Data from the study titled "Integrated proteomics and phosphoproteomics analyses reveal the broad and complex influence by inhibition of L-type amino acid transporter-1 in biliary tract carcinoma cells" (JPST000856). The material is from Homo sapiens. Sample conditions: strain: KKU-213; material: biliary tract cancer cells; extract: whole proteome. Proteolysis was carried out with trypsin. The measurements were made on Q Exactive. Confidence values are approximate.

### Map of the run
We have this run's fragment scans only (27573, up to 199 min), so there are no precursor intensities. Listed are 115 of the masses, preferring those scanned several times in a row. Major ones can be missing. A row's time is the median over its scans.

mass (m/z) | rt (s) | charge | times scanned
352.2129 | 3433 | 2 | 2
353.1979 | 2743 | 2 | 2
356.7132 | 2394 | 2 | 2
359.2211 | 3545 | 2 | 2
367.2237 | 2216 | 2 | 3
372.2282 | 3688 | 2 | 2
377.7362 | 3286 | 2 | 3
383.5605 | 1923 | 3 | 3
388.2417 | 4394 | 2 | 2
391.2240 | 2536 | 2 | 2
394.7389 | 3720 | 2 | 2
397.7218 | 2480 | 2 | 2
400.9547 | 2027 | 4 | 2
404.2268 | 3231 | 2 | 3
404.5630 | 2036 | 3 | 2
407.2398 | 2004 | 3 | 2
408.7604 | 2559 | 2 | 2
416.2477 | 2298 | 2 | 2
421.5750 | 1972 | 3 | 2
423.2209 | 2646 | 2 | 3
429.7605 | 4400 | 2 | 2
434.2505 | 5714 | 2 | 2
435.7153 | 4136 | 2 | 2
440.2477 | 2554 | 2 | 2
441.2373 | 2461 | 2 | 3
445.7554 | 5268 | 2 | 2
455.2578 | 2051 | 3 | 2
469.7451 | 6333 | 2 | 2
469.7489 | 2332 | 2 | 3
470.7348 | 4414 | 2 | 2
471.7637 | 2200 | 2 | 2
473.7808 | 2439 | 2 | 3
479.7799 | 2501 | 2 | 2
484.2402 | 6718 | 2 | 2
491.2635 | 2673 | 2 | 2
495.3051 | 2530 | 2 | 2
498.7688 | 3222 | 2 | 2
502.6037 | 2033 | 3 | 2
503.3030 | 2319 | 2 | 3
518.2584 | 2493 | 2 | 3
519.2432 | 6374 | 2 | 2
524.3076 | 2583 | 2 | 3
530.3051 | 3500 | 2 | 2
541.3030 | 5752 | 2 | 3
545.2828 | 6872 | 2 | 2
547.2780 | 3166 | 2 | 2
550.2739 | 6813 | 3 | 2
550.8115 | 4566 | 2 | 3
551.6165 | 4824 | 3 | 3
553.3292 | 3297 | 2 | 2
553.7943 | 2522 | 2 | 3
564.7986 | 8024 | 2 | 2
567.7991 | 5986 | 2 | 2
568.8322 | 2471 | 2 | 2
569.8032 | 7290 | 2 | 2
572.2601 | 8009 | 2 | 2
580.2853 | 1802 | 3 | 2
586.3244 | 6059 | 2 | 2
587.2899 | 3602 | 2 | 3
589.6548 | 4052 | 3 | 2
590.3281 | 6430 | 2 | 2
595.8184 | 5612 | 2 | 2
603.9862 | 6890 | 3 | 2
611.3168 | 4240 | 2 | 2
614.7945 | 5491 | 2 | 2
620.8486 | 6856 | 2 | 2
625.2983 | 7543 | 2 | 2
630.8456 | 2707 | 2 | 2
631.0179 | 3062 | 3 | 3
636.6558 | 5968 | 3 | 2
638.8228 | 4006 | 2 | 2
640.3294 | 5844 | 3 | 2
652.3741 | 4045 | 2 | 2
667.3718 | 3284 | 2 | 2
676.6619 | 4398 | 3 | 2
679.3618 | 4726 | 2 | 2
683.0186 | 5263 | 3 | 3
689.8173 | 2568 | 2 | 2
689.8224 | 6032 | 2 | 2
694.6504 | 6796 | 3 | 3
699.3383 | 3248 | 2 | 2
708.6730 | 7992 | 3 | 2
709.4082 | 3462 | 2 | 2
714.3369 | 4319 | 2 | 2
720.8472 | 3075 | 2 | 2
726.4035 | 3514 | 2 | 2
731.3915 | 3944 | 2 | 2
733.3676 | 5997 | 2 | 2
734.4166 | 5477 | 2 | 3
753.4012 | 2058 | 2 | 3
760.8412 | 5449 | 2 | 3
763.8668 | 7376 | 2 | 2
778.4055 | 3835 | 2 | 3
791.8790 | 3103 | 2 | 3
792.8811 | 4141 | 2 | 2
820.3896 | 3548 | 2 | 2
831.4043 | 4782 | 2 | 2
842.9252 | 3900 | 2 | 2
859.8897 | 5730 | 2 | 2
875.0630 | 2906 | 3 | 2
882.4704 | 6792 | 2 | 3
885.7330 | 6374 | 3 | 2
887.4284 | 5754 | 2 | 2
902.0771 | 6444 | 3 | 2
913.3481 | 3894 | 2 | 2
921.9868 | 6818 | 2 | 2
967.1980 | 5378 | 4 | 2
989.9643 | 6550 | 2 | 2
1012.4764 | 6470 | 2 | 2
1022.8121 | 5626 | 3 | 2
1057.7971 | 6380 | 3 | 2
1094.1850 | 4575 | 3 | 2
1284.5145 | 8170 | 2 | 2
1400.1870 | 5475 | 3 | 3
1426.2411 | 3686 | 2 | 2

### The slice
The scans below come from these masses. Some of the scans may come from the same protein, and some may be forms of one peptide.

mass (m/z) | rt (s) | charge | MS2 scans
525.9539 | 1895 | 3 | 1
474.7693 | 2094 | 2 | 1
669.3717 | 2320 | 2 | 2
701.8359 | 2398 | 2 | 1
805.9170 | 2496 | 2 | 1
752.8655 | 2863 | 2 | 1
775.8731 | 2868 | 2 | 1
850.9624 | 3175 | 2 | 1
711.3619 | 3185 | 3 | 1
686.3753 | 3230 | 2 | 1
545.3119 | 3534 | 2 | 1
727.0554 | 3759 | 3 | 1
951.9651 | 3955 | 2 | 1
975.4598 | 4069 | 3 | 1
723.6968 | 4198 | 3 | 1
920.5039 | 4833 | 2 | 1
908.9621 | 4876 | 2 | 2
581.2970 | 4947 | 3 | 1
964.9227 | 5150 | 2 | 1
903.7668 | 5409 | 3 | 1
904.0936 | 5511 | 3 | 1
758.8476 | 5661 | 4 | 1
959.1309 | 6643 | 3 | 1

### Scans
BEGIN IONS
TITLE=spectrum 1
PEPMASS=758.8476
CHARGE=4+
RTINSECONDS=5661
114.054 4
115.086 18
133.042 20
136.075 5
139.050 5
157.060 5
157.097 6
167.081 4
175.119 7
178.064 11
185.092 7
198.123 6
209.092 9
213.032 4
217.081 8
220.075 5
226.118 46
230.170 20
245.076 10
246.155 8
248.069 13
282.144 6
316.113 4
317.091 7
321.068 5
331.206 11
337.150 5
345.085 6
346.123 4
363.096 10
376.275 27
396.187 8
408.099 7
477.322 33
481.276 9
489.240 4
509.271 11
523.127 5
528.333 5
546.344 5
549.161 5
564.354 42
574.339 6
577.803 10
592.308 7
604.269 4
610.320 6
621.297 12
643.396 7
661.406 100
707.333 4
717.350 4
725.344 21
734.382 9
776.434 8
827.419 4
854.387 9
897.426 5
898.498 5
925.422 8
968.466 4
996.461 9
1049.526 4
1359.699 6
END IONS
Matches:
1. (ac)-AEPQPPSGGLTDEAALSC(cam)C(cam)SDADPSTK(tmt)	good, 90%
Source protein: Lactoylglutathione lyase (GLO1, Q04760)
Peaks accounted for: 661.406 y4+ | 564.354 y3+ | 477.322 y2+ | 376.275 y1+ | 230.170 cleaved tag | 133.042 Imm-C(cam) | 509.271 internal PPSGGL | 331.206 y4++ | 363.096 internal C(cam)SD | 776.434 y5+ | 396.187 internal PPSGG | 643.396 y4-H2O+ | 408.099 internal SC(cam)C(cam) | 282.144 internal PPS | 345.085 internal C(cam)SD-H2O | 523.127 internal C(cam)C(cam)SD | 546.344 y3-H2O+ | 1049.526 y8+ | 316.113 internal DEA | 346.123 internal TDE | 114.054 b1+

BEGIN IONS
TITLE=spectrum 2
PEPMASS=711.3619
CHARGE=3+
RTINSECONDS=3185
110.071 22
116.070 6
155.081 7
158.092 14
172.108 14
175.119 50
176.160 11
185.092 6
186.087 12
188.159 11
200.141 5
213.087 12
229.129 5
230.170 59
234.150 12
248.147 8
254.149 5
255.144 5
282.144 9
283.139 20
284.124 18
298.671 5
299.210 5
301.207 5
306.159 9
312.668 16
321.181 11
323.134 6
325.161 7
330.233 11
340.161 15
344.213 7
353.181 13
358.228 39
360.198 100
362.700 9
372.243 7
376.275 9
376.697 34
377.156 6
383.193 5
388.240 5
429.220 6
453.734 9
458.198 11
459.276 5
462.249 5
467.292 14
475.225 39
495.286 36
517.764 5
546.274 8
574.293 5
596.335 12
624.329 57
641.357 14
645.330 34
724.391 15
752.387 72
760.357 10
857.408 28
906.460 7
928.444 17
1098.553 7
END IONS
Matches:
1. (tmt)-QHEQPGQGIAPDAVN(deam)GQR	firm, 99%
Source protein: Lipopolysaccharide-responsive and beige-like anchor protein (LRBA, P50851)
Peaks accounted for: 360.198 y3+ | 752.387 b4+ | 230.170 cleaved tag | 624.329 b3+ | 175.119 y1+ | 475.225 y4+ | 358.228 b1+ | 495.286 b2+ | 645.330 y6+ | 376.697 b4++ | 857.408 y8+ | 110.071 Imm-H | 283.139 internal QPG | 284.124 internal APD | 928.444 y9+ | 312.668 b3++ | 724.391 a4+ | 340.161 internal PGQG | 467.292 a2+ | 158.092 y1-NH3+ | 213.087 internal PD | 596.335 a3+ | 186.087 internal GQ | 330.233 a1+ | 458.198 y4-NH3+ | 760.357 y7+ | 453.734 b6++ | 248.147 b2++ | 546.274 b8++ | 906.460 b6+ | 1098.553 y11+ | 155.081 internal PG | 185.092 internal PD-CO | 574.293 y5+ | 383.193 internal PDAV | 517.764 b7++

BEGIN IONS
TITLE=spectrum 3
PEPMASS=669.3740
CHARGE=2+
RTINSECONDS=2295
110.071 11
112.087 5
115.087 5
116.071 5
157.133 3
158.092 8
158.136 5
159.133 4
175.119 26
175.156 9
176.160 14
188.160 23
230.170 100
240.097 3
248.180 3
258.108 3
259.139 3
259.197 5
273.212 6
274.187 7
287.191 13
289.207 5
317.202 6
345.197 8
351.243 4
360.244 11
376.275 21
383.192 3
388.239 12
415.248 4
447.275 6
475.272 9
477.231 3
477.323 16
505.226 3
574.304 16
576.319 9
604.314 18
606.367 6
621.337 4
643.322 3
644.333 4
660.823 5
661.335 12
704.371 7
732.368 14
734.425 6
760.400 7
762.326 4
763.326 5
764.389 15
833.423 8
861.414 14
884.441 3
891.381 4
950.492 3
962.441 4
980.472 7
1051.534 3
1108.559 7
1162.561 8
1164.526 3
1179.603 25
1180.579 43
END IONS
Matches:
1. (tmt)-GTSEQETK(tmt)	good, 90%
Source protein: CCR4-NOT transcription complex subunit 10 (CNOT10, Q9H9A5)
Peaks accounted for: 230.170 cleaved tag | 376.275 y1+ | 604.314 b4+ | 477.323 y2+ | 732.368 b5+ | 861.414 b6+ | 287.191 b1+ | 388.239 b2+ | 360.244 a2+ | 475.272 b3+ | 576.319 a4+ | 833.423 a6+ | 606.367 y3+ | 734.425 y4+ | 447.275 a3+ | 259.197 a1+ | 950.492 y6+

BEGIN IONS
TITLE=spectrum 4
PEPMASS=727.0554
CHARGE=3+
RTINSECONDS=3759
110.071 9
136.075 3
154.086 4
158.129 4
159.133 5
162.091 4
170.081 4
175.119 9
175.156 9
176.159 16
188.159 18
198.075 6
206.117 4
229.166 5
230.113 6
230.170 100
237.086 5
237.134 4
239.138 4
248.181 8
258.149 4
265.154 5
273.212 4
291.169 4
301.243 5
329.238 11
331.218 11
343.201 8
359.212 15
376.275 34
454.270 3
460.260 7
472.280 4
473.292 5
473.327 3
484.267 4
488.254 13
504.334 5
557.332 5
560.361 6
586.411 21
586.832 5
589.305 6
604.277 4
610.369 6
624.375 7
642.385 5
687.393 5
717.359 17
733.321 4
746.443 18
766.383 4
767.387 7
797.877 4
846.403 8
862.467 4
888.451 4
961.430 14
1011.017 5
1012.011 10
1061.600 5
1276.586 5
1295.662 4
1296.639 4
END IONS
Matches:
1. (tmt)-EETQEDK(tmt)DC(cam)PIK(tmt)	firm, 99%
Source protein: Tyrosine-protein phosphatase non-receptor type 1 (PTPN1, P18031)
Peaks accounted for: 230.170 cleaved tag | 376.275 y1+ | 586.411 y3+ | 746.443 y4+ | 717.359 b4+ | 359.212 b1+ | 961.430 b6+ | 488.254 b2+ | 331.218 a1+ | 846.403 b5+ | 460.260 a2+ | 589.305 b3+

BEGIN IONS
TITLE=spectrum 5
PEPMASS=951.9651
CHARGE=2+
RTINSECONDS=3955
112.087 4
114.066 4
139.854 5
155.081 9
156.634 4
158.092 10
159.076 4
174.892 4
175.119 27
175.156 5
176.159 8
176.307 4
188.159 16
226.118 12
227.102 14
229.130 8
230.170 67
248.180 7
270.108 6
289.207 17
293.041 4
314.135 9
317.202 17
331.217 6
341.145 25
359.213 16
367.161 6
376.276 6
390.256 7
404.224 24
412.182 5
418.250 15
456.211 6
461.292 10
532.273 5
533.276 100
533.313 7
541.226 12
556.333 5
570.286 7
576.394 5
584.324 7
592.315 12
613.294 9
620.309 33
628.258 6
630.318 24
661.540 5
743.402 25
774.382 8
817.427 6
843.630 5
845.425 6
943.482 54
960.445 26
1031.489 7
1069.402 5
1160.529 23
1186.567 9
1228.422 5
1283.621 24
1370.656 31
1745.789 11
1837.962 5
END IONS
Matches:
1. (tmt)-STDSPGADAELPESAAR	firm, 99%
Source protein: Beta/gamma crystallin domain-containing protein 1 (CRYBG1, Q9Y4K1)
Peaks accounted for: 533.276 b3+ | 230.170 cleaved tag | 943.482 y9+ | 620.309 b4+ | 1370.656 b12+ | 175.119 y1+ | 960.445 b8+ | 743.402 y7+ | 341.145 internal PGAD | 630.318 y6+ | 1283.621 y13+ | 404.224 y4+ | 1160.529 b10+ | 317.202 b1+ | 289.207 a1+ | 418.250 b2+ | 227.102 internal PE | 226.118 internal PGA | 592.315 a4+ | 541.226 internal PGADAE | 158.092 y1-NH3+ | 314.135 internal PES | 613.294 y6-NH3+ | 155.081 internal PG | 1186.567 y12+ | 774.382 b6+ | 229.130 y2-NH3+ | 390.256 a2+ | 1031.489 b9+ | 845.425 b7+ | 817.427 a7+ | 456.211 internal PESAA | 412.182 internal PGADA | 112.087 Imm-R-NH3 | 159.076 internal SA

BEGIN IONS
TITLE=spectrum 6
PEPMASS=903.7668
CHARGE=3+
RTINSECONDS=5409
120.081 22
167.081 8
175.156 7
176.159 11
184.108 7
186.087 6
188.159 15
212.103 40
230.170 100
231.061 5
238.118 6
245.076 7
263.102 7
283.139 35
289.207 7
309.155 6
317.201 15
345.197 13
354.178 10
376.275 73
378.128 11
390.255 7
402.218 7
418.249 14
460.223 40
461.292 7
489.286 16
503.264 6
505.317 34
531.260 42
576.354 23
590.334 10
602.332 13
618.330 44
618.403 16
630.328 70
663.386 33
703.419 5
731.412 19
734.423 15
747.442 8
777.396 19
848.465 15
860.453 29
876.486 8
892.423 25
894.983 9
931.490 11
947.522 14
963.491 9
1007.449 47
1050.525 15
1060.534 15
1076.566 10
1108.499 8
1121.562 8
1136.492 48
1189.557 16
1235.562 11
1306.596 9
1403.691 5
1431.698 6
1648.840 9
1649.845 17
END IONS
Matches:
1. (tmt)-DDAVFDDEVAPNAASDNASAEK(tmt)	firm, 99%
Source protein: Beta/gamma crystallin domain-containing protein 1 (CRYBG1, Q9Y4K1)
Peaks accounted for: 230.170 cleaved tag | 376.275 y1+ | 630.328 b4+ | 1136.492 b8+ | 1007.449 b7+ | 531.260 b3+ | 212.103 internal PN | 460.223 b2+ | 283.139 internal APN | 505.317 y2+ | 663.386 y4+ | 892.423 b6+ | 576.354 y3+ | 120.081 Imm-F | 777.396 b5+ | 1050.525 y8+ | 848.465 y6+ | 317.201 a1+ | 734.423 y5+ | 345.197 b1+ | 602.332 a4+ | 1235.562 b9+ | 378.128 internal FDD | 354.178 internal APNA | 1306.596 b10+ | 963.491 y7+ | 1108.499 a8+ | 1121.562 y9+ | 263.102 internal FD | 184.108 internal PN-CO | 245.076 internal DE | 186.087 internal NA | 503.264 a3+ | 1403.691 y12+ | 231.061 internal DD

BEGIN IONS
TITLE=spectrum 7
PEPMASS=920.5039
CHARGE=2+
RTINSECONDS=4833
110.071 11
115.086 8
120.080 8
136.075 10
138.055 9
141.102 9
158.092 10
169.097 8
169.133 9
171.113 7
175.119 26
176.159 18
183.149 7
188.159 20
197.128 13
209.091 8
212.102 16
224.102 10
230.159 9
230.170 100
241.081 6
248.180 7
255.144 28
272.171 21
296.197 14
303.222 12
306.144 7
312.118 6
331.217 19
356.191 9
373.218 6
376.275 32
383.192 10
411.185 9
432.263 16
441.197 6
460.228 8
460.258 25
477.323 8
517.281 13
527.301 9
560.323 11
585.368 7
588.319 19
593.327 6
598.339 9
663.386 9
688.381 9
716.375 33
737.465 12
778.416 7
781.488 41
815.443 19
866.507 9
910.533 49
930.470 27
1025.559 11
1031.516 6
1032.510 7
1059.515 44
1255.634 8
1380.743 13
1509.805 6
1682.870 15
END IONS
Matches:
1. (tmt)-TEGAQVDEPVVITPR	firm, 99%
Source protein: Beta/gamma crystallin domain-containing protein 1 (CRYBG1, Q9Y4K1)
Peaks accounted for: 230.170 cleaved tag | 910.533 y8+ | 1059.515 b8+ | 781.488 y7+ | 716.375 b5+ | 255.144 y2-NH3+ | 930.470 b7+ | 175.119 y1+ | 460.258 b2+ | 272.171 y2+ | 331.217 b1+ | 588.319 b4+ | 815.443 b6+ | 432.263 a2+ | 296.197 internal PVV | 1380.743 y13+ | 517.281 b3+ | 197.128 internal PV | 303.222 a1+ | 560.323 a4+ | 1025.559 y9+ | 158.092 y1-NH3+ | 688.381 a5+ | 169.133 internal PV-CO | 356.191 y3-NH3+ | 1255.634 b10+ | 585.368 y5+ | 1031.516 a8+ | 373.218 y3+ | 441.197 internal VDEP

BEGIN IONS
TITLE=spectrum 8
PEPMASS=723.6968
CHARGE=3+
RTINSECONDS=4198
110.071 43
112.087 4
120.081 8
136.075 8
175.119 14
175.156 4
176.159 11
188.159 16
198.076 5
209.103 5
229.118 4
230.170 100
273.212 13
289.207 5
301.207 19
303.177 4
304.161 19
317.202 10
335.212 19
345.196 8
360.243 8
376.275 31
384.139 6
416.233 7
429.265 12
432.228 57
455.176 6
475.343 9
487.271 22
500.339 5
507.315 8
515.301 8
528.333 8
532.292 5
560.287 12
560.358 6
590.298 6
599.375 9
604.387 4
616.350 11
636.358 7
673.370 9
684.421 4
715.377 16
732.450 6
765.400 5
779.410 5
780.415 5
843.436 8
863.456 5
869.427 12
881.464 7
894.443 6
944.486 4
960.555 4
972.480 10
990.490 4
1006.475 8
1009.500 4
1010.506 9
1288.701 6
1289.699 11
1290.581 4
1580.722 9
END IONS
Matches:
1. (tmt)-SN(deam)GALSTEEREEEMK(tmt)	firm, 99%
Source protein: ELKS/Rab6-interacting/CAST family member 1 (ERC1, Q8IUD2)
Peaks accounted for: 230.170 cleaved tag | 432.228 b2+ | 376.275 y1+ | 869.427 y13++ | 560.287 b4+ | 972.480 b8-H2O+ | 317.202 b1+ | 673.370 b5+ | 507.315 y2+ | 843.436 b7-H2O+ | 636.358 y3+ | 894.443 y5+ | 590.298 y7++ | 765.400 y4+ | 289.207 a1+ | 532.292 a4+ | 112.087 Imm-R-NH3 | 990.490 b8+

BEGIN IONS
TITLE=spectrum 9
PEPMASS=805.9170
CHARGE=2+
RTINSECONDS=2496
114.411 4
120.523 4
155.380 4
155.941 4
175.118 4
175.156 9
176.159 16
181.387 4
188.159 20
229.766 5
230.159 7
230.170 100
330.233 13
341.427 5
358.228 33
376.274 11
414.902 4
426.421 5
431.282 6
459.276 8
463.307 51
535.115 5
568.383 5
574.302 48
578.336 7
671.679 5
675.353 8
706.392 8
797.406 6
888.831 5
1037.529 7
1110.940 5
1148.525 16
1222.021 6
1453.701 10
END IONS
Matches:
1. (tmt)-QTDTETQDSK(tmt)	firm, 99%
Source protein: Lipopolysaccharide-responsive and beige-like anchor protein (LRBA, P50851)
Peaks accounted for: 230.170 cleaved tag | 463.307 y2+ | 574.302 b3+ | 358.228 b1+ | 1148.525 b8+ | 330.233 a1+ | 376.274 y1+ | 459.276 b2+ | 706.392 y4+ | 675.353 b4+ | 1037.529 y7+ | 578.336 y3+ | 431.282 a2+ | 797.406 precursor-NH3++

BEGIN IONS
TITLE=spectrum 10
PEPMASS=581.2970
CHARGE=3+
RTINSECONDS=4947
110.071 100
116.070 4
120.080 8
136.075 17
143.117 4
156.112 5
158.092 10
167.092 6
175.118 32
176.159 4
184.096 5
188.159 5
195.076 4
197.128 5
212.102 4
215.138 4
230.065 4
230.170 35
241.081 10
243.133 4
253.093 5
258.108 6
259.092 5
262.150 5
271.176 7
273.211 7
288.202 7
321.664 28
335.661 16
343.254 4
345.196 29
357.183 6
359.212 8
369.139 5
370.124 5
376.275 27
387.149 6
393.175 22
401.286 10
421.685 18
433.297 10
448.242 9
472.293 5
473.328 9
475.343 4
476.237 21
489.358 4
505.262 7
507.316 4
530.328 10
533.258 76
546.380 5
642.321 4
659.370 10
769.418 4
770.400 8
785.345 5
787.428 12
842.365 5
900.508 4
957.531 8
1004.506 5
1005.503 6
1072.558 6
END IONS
Matches:
1. (tmt)-DMGHDGIQEEILR	firm, 99%
Source protein: Chromatin-remodeling ATPase INO80 (INO80, Q9ULG1)
Peaks accounted for: 110.071 Imm-H | 533.258 b3+ | 230.170 cleaved tag | 175.118 y1+ | 345.196 b1+ | 393.175 b5++ | 476.237 b2+ | 421.685 b6++ | 335.661 b4++ | 787.428 y6+ | 659.370 y5+ | 401.286 y3+ | 241.081 internal EE-H2O | 530.328 y4+ | 158.092 y1-NH3+ | 448.242 a2+ | 957.531 y8+ | 770.400 y6-NH3+ | 271.176 y2-NH3+ | 505.262 a3+ | 288.202 y2+ | 387.149 internal QEE | 258.108 internal QE | 1072.558 y9+ | 369.139 internal QEE-H2O | 785.345 b5+ | 253.093 internal HD | 259.092 internal EE | 842.365 b6+ | 769.418 y6-H2O+ | 243.133 internal EI | 900.508 y7+ | 215.138 internal EI-CO

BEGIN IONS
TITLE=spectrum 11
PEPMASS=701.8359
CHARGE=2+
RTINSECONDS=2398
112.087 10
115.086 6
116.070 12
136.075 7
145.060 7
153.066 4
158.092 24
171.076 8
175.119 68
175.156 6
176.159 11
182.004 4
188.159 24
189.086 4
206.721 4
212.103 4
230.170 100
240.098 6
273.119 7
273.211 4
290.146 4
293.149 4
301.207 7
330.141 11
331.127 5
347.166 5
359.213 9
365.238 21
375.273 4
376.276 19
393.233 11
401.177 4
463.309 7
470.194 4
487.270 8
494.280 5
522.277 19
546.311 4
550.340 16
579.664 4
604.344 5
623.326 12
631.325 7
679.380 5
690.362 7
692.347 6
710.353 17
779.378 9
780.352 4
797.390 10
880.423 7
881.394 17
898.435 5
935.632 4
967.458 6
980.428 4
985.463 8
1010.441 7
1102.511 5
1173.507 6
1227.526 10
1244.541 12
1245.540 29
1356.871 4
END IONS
Matches:
1. (tmt)-YETSSTSAGDR	firm, 99%
Source protein: Protein phosphatase 1 regulatory subunit 12A (PPP1R12A, O14974)
Peaks accounted for: 230.170 cleaved tag | 175.119 y1+ | 158.092 y1-NH3+ | 365.238 a1+ | 522.277 b2+ | 881.394 y9+ | 710.353 b4+ | 623.326 b3+ | 330.141 y3-NH3+ | 393.233 b1+ | 112.087 Imm-R-NH3 | 797.390 b5+ | 779.378 b5-H2O+ | 171.076 internal TS-H2O | 985.463 b7+ | 136.075 Imm-Y | 1010.441 y10+ | 273.119 y2-NH3+ | 880.423 b6-H2O+ | 692.347 b4-H2O+ | 967.458 b7-H2O+ | 494.280 a2+ | 331.127 internal SAGD | 347.166 y3+ | 898.435 b6+ | 401.177 y4-NH3+ | 290.146 y2+ | 189.086 internal TS | 780.352 y8+

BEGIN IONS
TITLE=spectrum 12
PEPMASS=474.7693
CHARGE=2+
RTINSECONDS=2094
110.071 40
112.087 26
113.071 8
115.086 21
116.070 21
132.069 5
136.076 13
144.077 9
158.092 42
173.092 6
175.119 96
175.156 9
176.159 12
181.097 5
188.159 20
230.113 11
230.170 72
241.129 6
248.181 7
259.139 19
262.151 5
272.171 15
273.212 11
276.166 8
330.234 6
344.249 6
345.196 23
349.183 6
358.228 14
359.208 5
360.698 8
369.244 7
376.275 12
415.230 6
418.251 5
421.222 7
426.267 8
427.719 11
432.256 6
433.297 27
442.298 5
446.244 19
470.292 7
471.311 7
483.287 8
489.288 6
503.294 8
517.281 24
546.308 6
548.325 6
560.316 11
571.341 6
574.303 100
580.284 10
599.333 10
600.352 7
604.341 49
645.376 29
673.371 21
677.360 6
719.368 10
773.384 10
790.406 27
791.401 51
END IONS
Matches:
1. (tmt)-DTAGVTR	firm, 99%
Source protein: Protein phosphatase 1 regulatory subunit 12A (PPP1R12A, O14974)
Peaks accounted for: 574.303 b4+ | 175.119 y1+ | 230.170 cleaved tag | 604.341 y6+ | 158.092 y1-NH3+ | 645.376 a5+ | 112.087 Imm-R-NH3 | 517.281 b3+ | 345.196 b1+ | 673.371 b5+ | 446.244 b2+ | 259.139 y2-NH3+ | 230.113 internal TAG | 503.294 y5+ | 276.166 y2+ | 489.288 a3+ | 415.230 y4-NH3+ | 546.308 a4+ | 432.256 y4+ | 418.251 a2+

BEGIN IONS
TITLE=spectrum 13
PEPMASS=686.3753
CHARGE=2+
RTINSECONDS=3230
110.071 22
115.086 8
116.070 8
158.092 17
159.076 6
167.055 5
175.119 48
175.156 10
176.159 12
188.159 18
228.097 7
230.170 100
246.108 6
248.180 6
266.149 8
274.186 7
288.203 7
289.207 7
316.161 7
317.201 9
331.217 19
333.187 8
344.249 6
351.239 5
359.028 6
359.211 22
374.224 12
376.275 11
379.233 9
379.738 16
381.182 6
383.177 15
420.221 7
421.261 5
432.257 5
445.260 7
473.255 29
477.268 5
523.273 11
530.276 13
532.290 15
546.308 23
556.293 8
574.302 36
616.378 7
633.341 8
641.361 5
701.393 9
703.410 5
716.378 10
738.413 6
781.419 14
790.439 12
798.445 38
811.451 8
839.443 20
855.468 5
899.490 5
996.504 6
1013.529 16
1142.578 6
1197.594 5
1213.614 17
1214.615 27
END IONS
Matches:
1. (tmt)-ENTPPALSGTR	firm, 99%
Source protein: Ribonucleoside-diphosphate reductase subunit M2 (RRM2, P31350)
Peaks accounted for: 230.170 cleaved tag | 175.119 y1+ | 798.445 y8+ | 574.302 b3+ | 473.255 b2+ | 546.308 a3+ | 359.211 b1+ | 839.443 b6+ | 331.217 a1+ | 158.092 y1-NH3+ | 1013.529 y10+ | 781.419 y8-NH3+ | 379.233 internal PPAL | 701.393 y7+ | 333.187 y3+ | 556.293 b3-H2O+ | 266.149 internal PPA | 811.451 a6+ | 316.161 y3-NH3+ | 445.260 a2+ | 228.097 internal SGT-H2O | 420.221 y4+ | 159.076 internal GT | 246.108 internal SGT | 996.504 y10-NH3+ | 899.490 y9+

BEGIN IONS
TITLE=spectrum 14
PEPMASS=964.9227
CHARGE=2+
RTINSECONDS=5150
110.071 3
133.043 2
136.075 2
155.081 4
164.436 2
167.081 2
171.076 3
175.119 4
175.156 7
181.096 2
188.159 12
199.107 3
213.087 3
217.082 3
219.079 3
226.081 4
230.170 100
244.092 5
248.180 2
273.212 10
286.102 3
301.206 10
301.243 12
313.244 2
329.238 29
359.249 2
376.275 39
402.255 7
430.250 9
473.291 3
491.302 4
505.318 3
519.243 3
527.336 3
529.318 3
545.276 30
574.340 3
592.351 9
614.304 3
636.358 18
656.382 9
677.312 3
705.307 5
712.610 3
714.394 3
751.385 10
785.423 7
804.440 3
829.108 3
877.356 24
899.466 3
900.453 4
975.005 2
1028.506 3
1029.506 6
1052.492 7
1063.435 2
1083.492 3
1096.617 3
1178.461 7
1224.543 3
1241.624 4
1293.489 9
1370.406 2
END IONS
Matches:
1. (tmt)-AEDC(cam)GDWDDMEK(tmt)	firm, 99%
Source protein: Beta/gamma crystallin domain-containing protein 1 (CRYBG1, Q9Y4K1)
Peaks accounted for: 230.170 cleaved tag | 376.275 y1+ | 545.276 b3+ | 877.356 b6+ | 636.358 y3+ | 751.385 y4+ | 301.206 b1+ | 273.212 a1+ | 430.250 b2+ | 1293.489 b9+ | 1052.492 y6+ | 1178.461 b8+ | 402.255 a2+ | 705.307 b4+ | 1224.543 y8+ | 505.318 y2+ | 677.312 a4+ | 133.043 Imm-C(cam) | 359.249 y1-NH3+ | 1063.435 b7+

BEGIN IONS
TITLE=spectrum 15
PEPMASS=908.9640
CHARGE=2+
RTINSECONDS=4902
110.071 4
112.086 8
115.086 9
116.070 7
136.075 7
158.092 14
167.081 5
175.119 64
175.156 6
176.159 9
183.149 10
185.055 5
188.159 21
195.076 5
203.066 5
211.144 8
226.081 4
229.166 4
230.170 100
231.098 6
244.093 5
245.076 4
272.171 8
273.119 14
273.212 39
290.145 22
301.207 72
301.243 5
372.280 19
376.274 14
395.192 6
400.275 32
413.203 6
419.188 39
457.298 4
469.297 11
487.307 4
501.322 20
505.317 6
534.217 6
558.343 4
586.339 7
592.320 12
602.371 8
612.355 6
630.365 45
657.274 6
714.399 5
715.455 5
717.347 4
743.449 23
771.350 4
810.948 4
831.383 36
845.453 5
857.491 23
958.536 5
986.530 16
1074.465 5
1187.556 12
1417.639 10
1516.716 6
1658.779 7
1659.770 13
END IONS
Matches:
1. (tmt)-AVTELNEPLSN(deam)EDR	firm, 99%
Source protein: 14-3-3 protein eta (YWHAH, Q04917)
Peaks accounted for: 230.170 cleaved tag | 301.207 b1+ | 175.119 y1+ | 630.365 b4+ | 273.212 a1+ | 419.188 y3+ | 831.383 y7+ | 400.275 b2+ | 743.449 b5+ | 857.491 b6+ | 290.145 y2+ | 501.322 b3+ | 372.280 a2+ | 986.530 b7+ | 273.119 y2-NH3+ | 158.092 y1-NH3+ | 1187.556 y10+ | 1417.639 y12+ | 183.149 internal PL-CO | 112.086 Imm-R-NH3 | 602.371 a4+ | 211.144 internal PL | 413.203 internal PLSN(deam) | 534.217 y4+ | 612.355 b4-H2O+ | 231.098 internal TE | 1516.716 y13+ | 657.274 internal PLSN(deam)ED | 715.455 a5+ | 244.093 internal NE | 185.055 internal SN(deam)-H2O | 203.066 internal SN(deam) | 958.536 a7+ | 1074.465 y9+ | 226.081 internal NE-H2O | 245.076 internal N(deam)E

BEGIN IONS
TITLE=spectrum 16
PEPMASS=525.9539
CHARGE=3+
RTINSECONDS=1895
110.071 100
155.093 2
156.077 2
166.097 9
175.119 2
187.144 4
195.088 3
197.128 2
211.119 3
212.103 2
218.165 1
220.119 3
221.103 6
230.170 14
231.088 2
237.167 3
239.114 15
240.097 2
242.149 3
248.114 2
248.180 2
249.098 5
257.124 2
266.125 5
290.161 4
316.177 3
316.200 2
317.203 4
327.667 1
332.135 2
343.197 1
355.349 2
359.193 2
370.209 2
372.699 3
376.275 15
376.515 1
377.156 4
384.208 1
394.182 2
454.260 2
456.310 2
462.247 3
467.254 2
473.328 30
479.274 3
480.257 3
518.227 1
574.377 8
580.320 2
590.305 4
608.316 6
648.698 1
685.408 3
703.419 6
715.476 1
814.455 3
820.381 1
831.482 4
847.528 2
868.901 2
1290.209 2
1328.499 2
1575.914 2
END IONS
Matches:
1. HTLQQHQETPK(tmt)	firm, 99%
Source protein: FMR1-interacting protein NUFIP2 (NUFIP2, Q7Z417)
Peaks accounted for: 110.071 Imm-H | 473.328 y2+ | 376.275 y1+ | 239.114 b2+ | 230.170 cleaved tag | 574.377 y3+ | 221.103 b2-H2O+ | 703.419 y4+ | 608.316 b5+ | 266.125 internal QH | 831.482 y5+ | 590.305 b5-H2O+ | 480.257 b4+ | 462.247 b4-H2O+ | 814.455 y5-NH3+ | 211.119 a2+ | 237.167 y2++ | 685.408 y4-H2O+ | 242.149 internal LQ | 257.124 internal QQ | 394.182 internal QQH | 580.320 a5+ | 370.209 internal LQQ | 343.197 internal TLQ

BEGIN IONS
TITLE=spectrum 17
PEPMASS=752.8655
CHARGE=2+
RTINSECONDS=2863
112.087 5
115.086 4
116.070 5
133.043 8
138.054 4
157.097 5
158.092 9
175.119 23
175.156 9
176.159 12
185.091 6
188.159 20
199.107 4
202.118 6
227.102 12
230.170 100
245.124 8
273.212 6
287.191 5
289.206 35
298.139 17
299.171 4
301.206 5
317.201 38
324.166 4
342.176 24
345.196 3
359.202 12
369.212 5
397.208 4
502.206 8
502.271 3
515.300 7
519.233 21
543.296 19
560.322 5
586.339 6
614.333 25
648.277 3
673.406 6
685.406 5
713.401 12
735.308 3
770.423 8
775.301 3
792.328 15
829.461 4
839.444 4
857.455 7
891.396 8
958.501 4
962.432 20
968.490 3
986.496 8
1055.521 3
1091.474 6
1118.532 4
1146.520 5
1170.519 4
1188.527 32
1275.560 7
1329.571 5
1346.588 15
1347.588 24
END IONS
Matches:
1. (tmt)-SPEAVGSEC(cam)PSR	firm, 99%
Source protein: Beta/gamma crystallin domain-containing protein 1 (CRYBG1, Q9Y4K1)
Peaks accounted for: 230.170 cleaved tag | 317.201 b1+ | 289.206 a1+ | 1188.527 y11+ | 614.333 b4+ | 342.176 y3-NH3+ | 175.119 y1+ | 519.233 y4+ | 962.432 y9+ | 543.296 b3+ | 298.139 internal PEA | 792.328 y7+ | 359.202 y3+ | 713.401 b5+ | 227.102 internal PE | 158.092 y1-NH3+ | 986.496 b8+ | 891.396 y8+ | 770.423 b6+ | 502.206 y4-NH3+ | 245.124 y2-NH3+ | 133.043 Imm-C(cam) | 857.455 b7+ | 515.300 a3+ | 586.339 a4+ | 1091.474 y10+ | 185.091 internal PS | 157.097 internal VG | 112.087 Imm-R-NH3 | 685.406 a5+ | 1146.520 b9+ | 397.208 internal PEAV | 199.107 internal PE-CO | 958.501 a8+ | 1170.519 y11-H2O+ | 829.461 a7+ | 1118.532 a9+ | 839.444 b7-H2O+ | 735.308 y6+ | 648.277 y5+ | 775.301 y7-NH3+ | 968.490 b8-H2O+

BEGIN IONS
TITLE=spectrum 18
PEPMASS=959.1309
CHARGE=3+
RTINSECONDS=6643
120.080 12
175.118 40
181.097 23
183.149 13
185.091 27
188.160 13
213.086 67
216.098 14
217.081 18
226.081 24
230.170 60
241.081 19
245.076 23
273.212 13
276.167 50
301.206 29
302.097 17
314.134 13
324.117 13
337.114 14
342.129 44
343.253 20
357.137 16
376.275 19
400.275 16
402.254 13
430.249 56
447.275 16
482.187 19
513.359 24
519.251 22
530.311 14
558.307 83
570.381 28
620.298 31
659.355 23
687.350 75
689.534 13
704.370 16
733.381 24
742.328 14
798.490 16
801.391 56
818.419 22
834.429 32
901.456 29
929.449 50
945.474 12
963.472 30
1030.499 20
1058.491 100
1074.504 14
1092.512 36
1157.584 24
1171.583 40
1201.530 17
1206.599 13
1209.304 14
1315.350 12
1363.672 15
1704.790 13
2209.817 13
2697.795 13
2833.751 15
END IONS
Matches:
1. (tmt)-AEQENQELPDEGTLEETLTNETR	firm, 99%
Source protein: Lipopolysaccharide-responsive and beige-like anchor protein (LRBA, P50851)
Peaks accounted for: 1058.491 b7+ | 558.307 b3+ | 687.350 b4+ | 213.086 internal PD | 230.170 cleaved tag | 801.391 b5+ | 430.249 b2+ | 276.167 y2+ | 929.449 b6+ | 342.129 internal PDE | 175.118 y1+ | 1171.583 b8+ | 1092.512 y9+ | 834.429 y7+ | 620.298 y5+ | 963.472 y8+ | 901.456 a6+ | 301.206 b1+ | 185.091 internal PD-CO | 733.381 y6+ | 659.355 a4+ | 245.076 internal DE | 519.251 y4+ | 1030.499 a7+ | 217.081 internal DE-CO | 302.097 internal DEG | 1363.672 y12+ | 216.098 internal TN | 1074.504 y9-H2O+ | 530.311 a3+ | 324.117 internal PDE-H2O | 1704.790 y15+ | 273.212 a1+ | 402.254 a2+

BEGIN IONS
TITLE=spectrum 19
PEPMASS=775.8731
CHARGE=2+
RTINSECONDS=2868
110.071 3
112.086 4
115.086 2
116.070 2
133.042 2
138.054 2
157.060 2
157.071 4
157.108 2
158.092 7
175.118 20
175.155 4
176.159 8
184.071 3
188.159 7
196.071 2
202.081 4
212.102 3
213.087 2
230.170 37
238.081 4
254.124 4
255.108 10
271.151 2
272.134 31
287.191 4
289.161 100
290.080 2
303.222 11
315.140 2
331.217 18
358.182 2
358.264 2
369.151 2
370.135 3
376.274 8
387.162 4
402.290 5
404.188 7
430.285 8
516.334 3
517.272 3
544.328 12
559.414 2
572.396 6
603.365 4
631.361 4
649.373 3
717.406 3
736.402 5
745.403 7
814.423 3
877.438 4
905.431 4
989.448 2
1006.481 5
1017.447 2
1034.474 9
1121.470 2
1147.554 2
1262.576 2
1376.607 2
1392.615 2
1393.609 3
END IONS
Matches:
1. (tmt)-TVNSNC(cam)EIN(deam)NR	firm, 99%
Source protein: Pericentriolar material 1 protein (PCM1, Q15154)
Peaks accounted for: 289.161 y2+ | 230.170 cleaved tag | 272.134 y2-NH3+ | 175.118 y1+ | 331.217 b1+ | 544.328 b3+ | 303.222 a1+ | 1034.474 b7+ | 430.285 b2+ | 158.092 y1-NH3+ | 745.403 b5+ | 404.188 y3+ | 1006.481 a7+ | 402.290 a2+ | 603.365 a4+ | 631.361 b4+ | 202.081 internal NS | 877.438 a6+ | 905.431 b6+ | 112.086 Imm-R-NH3 | 387.162 y3-NH3+ | 516.334 a3+ | 517.272 y4+ | 184.071 internal NS-H2O | 717.406 a5+ | 290.080 internal C(cam)E | 133.042 Imm-C(cam) | 1262.576 b9+ | 157.108 y1-H2O+ | 271.151 y2-H2O+ | 1017.447 b7-NH3+ | 1147.554 b8+ | 1121.470 y9+

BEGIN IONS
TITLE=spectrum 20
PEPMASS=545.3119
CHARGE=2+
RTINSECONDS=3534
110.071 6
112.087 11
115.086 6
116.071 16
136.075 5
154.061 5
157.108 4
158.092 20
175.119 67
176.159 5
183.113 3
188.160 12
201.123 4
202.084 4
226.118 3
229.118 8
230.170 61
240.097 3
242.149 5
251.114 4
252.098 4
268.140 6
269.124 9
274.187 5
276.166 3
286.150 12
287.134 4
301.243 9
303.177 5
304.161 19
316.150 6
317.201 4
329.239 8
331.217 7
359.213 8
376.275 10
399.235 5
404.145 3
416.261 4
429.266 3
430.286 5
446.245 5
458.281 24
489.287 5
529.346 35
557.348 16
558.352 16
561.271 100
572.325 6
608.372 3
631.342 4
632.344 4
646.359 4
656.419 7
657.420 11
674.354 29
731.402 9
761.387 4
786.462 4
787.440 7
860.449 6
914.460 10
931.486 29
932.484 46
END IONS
Matches:
1. (tmt)-ESDILQR	good, 90%
Source protein: Peripheral plasma membrane protein CASK (CASK, O14936)
Peaks accounted for: 561.271 b3+ | 175.119 y1+ | 230.170 cleaved tag | 529.346 y4+ | 674.354 b4+ | 158.092 y1-NH3+ | 286.150 y2-NH3+ | 112.087 Imm-R-NH3 | 731.402 y6+ | 229.118 internal DI | 359.213 b1+ | 787.440 b5+ | 331.217 a1+ | 316.150 internal SDI | 242.149 internal LQ | 446.245 b2+ | 303.177 y2+ | 399.235 y3-NH3+ | 416.261 y3+ | 646.359 a4+ | 201.123 internal DI-CO | 157.108 y1-H2O+

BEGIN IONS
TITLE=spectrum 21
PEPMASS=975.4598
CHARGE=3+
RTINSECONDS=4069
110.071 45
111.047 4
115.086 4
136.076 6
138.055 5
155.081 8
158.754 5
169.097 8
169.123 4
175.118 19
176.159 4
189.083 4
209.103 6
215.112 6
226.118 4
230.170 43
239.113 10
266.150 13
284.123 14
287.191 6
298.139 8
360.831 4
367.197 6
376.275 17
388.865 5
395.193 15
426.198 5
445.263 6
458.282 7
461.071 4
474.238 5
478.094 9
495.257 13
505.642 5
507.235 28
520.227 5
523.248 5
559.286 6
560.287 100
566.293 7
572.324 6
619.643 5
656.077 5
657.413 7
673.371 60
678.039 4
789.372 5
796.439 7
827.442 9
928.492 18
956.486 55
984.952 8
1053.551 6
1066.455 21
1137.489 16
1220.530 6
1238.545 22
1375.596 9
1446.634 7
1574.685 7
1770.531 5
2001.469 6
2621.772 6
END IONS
Matches:
1. (tmt)-GASDLPGEPPAEGAAHTASSAQADC(cam)TAR	firm, 99%
Source protein: Beta/gamma crystallin domain-containing protein 1 (CRYBG1, Q9Y4K1)
Peaks accounted for: 560.287 b4+ | 673.371 b5+ | 956.486 b8+ | 110.071 Imm-H | 230.170 cleaved tag | 507.235 y4+ | 1238.545 y12+ | 1066.455 y10+ | 175.118 y1+ | 928.492 a8+ | 1137.489 y11+ | 395.193 internal EPPA | 284.123 internal PGE | 266.150 internal PPA | 239.113 internal HT | 1375.596 y13+ | 827.442 b7+ | 298.139 internal PAE | 155.081 internal PG | 169.097 internal PA | 984.952 y20++ | 1574.685 y16+ | 1446.634 y14+ | 287.191 b1+ | 209.103 internal AH | 1220.530 y12-H2O+ | 1053.551 b9+ | 445.263 b3+ | 426.198 internal PAEGA | 523.248 internal PPAEGA

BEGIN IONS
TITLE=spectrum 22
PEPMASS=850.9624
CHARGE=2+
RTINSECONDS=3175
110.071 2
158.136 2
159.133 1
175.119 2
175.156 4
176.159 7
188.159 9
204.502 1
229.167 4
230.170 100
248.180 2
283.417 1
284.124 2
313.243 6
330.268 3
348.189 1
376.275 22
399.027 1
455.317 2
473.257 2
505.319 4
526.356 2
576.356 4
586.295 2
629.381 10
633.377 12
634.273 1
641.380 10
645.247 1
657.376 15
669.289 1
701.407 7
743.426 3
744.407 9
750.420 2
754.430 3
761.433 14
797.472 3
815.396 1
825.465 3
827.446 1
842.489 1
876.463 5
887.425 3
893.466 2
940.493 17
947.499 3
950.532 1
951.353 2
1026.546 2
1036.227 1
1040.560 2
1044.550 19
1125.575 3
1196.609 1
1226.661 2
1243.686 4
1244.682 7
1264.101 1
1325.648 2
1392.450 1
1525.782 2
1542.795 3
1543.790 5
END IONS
Matches:
1. (ac)-AADK(tmt)PADQGAEK(tmt)	firm, 99%
Source protein: CCR4-NOT transcription complex subunit 10 (CNOT10, Q9H9A5)
Peaks accounted for: 230.170 cleaved tag | 376.275 y1+ | 1044.550 y8+ | 940.493 b7+ | 657.376 b4+ | 761.433 y5+ | 633.377 y4+ | 629.381 a4+ | 641.380 internal ADK(tmt)P | 744.407 y5-NH3+ | 701.407 y9++ | 876.463 y6+ | 505.319 y2+ | 576.356 y3+ | 947.499 y7+ | 825.465 b6+ | 1125.575 b9+ | 743.426 y5-H2O+ | 754.430 b5+ | 797.472 a6+ | 284.124 internal PAD | 455.317 internal K(tmt)P | 1325.648 b11+ | 1026.546 y8-H2O+ | 526.356 internal K(tmt)PA | 1196.609 b10+

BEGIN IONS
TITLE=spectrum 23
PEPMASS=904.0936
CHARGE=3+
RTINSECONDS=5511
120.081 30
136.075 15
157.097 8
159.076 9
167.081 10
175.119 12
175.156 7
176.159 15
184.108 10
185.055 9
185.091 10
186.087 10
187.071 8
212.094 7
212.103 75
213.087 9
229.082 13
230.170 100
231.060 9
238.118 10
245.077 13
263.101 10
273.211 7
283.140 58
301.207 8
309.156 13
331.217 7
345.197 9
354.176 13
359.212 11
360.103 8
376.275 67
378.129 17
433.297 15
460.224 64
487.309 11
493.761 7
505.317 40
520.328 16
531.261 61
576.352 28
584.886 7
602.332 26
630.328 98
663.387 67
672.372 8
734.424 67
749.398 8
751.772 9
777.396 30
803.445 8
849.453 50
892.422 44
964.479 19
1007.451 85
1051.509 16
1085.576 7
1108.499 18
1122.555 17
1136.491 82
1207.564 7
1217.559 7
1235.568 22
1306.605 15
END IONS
Against scan 6, this peptide measures about 0.98 Da heavier. Shared peaks include scan 6's b8+, b9+, b10+, y1+, y2+, y3+, y4+ and y5+. Shifted by that mass: scan 6's y6+ to 849.453, y7+ to 964.479, y8+ to 1051.509, y9+ to 1122.555.
Matches:
1. (tmt)-DDAVFDDEVAPNAASDN(deam)ASAEK(tmt)	firm, 99%
Source protein: Beta/gamma crystallin domain-containing protein 1 (CRYBG1, Q9Y4K1)
Peaks accounted for: 230.170 cleaved tag | 630.328 b4+ | 1007.451 b7+ | 1136.491 b8+ | 212.103 internal PN | 663.387 y4+ | 734.424 y5+ | 376.275 y1+ | 460.224 b2+ | 531.261 b3+ | 283.140 internal APN | 849.453 y6+ | 892.422 b6+ | 505.317 y2+ | 120.081 Imm-F | 777.396 b5+ | 576.352 y3+ | 602.332 a4+ | 1235.568 b9+ | 964.479 y7+ | 1108.499 a8+ | 378.129 internal FDD | 1122.555 y9+ | 1051.509 y8+ | 1306.605 b10+ | 354.176 internal APNA | 245.077 internal DE | 487.309 y2-H2O+ | 184.108 internal PN-CO | 263.101 internal FD | 186.087 internal NA | 231.060 internal DD | 159.076 internal AS | 345.197 b1+ | 749.398 a5+ | 360.103 internal DDE | 187.071 internal DA | 1217.559 b9-H2O+ | 1207.564 a9+

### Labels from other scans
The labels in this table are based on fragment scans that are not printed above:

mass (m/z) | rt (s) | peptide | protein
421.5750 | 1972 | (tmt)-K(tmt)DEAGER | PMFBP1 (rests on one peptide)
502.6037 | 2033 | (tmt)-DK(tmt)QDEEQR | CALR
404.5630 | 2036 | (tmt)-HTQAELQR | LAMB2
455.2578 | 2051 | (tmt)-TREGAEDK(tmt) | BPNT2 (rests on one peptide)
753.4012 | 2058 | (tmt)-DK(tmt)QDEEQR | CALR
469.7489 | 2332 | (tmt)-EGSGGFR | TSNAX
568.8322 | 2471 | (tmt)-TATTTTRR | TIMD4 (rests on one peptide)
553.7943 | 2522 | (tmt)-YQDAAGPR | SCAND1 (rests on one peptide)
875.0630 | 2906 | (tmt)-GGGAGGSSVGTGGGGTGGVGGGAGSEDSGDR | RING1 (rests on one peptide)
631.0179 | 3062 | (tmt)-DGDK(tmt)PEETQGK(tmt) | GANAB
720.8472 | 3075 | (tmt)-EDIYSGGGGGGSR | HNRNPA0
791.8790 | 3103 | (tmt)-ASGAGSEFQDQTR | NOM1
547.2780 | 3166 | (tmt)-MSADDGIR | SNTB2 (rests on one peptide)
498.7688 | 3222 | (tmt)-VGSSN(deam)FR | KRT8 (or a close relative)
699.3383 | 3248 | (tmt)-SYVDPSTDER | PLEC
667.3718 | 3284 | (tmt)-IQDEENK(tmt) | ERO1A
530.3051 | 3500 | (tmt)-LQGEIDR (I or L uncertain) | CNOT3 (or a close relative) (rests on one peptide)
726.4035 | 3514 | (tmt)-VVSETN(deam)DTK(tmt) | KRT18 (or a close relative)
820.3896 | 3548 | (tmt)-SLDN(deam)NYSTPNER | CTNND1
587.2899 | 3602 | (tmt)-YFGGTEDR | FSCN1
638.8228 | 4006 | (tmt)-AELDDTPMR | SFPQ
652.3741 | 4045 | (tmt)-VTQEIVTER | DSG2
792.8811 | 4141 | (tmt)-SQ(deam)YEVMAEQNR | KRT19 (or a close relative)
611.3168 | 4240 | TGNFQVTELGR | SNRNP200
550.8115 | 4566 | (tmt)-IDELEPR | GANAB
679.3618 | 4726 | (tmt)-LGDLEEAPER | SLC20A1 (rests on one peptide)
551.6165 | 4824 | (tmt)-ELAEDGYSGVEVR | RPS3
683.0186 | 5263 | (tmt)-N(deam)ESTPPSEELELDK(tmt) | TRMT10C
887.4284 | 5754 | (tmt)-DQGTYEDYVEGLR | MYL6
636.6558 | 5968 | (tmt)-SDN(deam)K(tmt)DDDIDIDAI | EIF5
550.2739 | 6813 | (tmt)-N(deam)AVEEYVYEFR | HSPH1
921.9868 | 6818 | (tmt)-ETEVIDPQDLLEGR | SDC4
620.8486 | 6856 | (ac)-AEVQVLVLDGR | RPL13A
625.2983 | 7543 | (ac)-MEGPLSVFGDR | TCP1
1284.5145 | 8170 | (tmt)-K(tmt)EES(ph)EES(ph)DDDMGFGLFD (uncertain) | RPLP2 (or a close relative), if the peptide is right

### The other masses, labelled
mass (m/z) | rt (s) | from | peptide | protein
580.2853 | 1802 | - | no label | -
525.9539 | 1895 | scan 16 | HTLQQHQETPK(tmt) | NUFIP2
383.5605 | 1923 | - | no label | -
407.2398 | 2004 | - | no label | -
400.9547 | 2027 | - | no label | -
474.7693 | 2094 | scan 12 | (tmt)-DTAGVTR | PPP1R12A
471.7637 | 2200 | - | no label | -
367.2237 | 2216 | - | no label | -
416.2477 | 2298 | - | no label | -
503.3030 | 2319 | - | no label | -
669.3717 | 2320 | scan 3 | (tmt)-GTSEQETK(tmt) | CNOT10
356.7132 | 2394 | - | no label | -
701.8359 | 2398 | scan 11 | (tmt)-YETSSTSAGDR | PPP1R12A
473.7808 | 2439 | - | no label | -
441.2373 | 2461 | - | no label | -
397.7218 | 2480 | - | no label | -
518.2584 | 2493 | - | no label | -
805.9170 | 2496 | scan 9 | (tmt)-QTDTETQDSK(tmt) | LRBA
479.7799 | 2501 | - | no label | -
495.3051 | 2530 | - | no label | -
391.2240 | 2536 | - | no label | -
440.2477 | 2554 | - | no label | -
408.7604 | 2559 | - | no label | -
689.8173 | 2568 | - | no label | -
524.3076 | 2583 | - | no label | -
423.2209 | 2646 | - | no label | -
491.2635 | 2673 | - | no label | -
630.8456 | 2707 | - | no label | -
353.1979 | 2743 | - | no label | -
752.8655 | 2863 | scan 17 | (tmt)-SPEAVGSEC(cam)PSR | CRYBG1
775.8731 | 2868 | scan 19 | (tmt)-TVNSNC(cam)EIN(deam)NR | PCM1
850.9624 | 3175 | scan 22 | (ac)-AADK(tmt)PADQGAEK(tmt) | CNOT10
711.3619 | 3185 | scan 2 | (tmt)-QHEQPGQGIAPDAVN(deam)GQR | LRBA
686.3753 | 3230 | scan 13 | (tmt)-ENTPPALSGTR | RRM2
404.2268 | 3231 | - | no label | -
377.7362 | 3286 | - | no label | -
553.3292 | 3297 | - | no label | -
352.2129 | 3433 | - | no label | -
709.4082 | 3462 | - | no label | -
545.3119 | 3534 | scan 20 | (tmt)-ESDILQR | CASK
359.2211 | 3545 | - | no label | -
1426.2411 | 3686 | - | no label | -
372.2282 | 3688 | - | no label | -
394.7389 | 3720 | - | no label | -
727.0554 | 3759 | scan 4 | (tmt)-EETQEDK(tmt)DC(cam)PIK(tmt) | PTPN1
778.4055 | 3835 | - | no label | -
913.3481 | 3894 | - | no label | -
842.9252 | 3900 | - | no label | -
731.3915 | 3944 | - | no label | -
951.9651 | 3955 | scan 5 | (tmt)-STDSPGADAELPESAAR | CRYBG1
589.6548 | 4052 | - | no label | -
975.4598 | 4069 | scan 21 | (tmt)-GASDLPGEPPAEGAAHTASSAQADC(cam)TAR | CRYBG1
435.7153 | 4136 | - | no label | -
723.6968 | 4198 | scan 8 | (tmt)-SN(deam)GALSTEEREEEMK(tmt) | ERC1
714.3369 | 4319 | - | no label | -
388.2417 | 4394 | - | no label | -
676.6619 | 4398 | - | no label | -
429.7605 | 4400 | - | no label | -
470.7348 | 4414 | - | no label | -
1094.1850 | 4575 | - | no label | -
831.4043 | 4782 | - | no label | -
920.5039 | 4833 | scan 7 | (tmt)-TEGAQVDEPVVITPR | CRYBG1
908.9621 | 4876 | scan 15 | (tmt)-AVTELNEPLSN(deam)EDR | YWHAH
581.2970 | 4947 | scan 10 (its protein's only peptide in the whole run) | (tmt)-DMGHDGIQEEILR | INO80 (rests on one peptide)
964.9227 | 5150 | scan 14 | (tmt)-AEDC(cam)GDWDDMEK(tmt) | CRYBG1
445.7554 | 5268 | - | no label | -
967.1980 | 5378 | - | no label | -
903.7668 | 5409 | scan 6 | (tmt)-DDAVFDDEVAPNAASDNASAEK(tmt) | CRYBG1
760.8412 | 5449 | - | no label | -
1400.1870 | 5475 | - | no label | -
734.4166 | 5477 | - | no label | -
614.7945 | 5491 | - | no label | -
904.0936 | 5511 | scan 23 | (tmt)-DDAVFDDEVAPNAASDN(deam)ASAEK(tmt) | CRYBG1
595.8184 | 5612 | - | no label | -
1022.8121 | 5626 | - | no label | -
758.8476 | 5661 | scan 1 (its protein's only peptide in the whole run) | (ac)-AEPQPPSGGLTDEAALSC(cam)C(cam)SDADPSTK(tmt) | GLO1 (rests on one peptide)
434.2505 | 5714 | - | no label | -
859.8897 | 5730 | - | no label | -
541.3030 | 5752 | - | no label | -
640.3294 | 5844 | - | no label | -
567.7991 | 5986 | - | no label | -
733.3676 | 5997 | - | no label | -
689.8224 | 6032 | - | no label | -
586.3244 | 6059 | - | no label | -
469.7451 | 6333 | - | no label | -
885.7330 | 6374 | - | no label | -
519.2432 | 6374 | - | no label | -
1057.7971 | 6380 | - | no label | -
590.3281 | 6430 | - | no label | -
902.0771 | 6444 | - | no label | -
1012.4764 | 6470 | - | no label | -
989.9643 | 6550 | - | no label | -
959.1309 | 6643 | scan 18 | (tmt)-AEQENQELPDEGTLEETLTNETR | LRBA
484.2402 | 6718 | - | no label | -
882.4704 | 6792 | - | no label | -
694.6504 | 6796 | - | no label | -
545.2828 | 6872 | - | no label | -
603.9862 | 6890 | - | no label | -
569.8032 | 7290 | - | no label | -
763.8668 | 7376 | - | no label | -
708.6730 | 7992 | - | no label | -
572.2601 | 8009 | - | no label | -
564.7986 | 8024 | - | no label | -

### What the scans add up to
- Scans 2, 9 and 18: 3 peptides of Lipopolysaccharide-responsive and beige-like anchor protein (LRBA, P50851). These scans cover residues 1021-1043, 1166-1175 and 1279-1296 of its 2863 residues.
- Scans 3 and 22: 2 peptides of CCR4-NOT transcription complex subunit 10 (CNOT10, Q9H9A5). These scans cover residues 2-13 and 405-412 of its 744 residues.
- Scans 5, 6, 7, 14, 17, 21 and 23: 6 peptides of Beta/gamma crystallin domain-containing protein 1 (CRYBG1, Q9Y4K1). These scans cover residues 338-365, 385-411, 427-465 and 941-952 of its 2131 residues.
- Scans 11 and 12: 2 peptides of Protein phosphatase 1 regulatory subunit 12A (PPP1R12A, O14974). These scans cover residues 463-469 and 890-900 of its 1030 residues.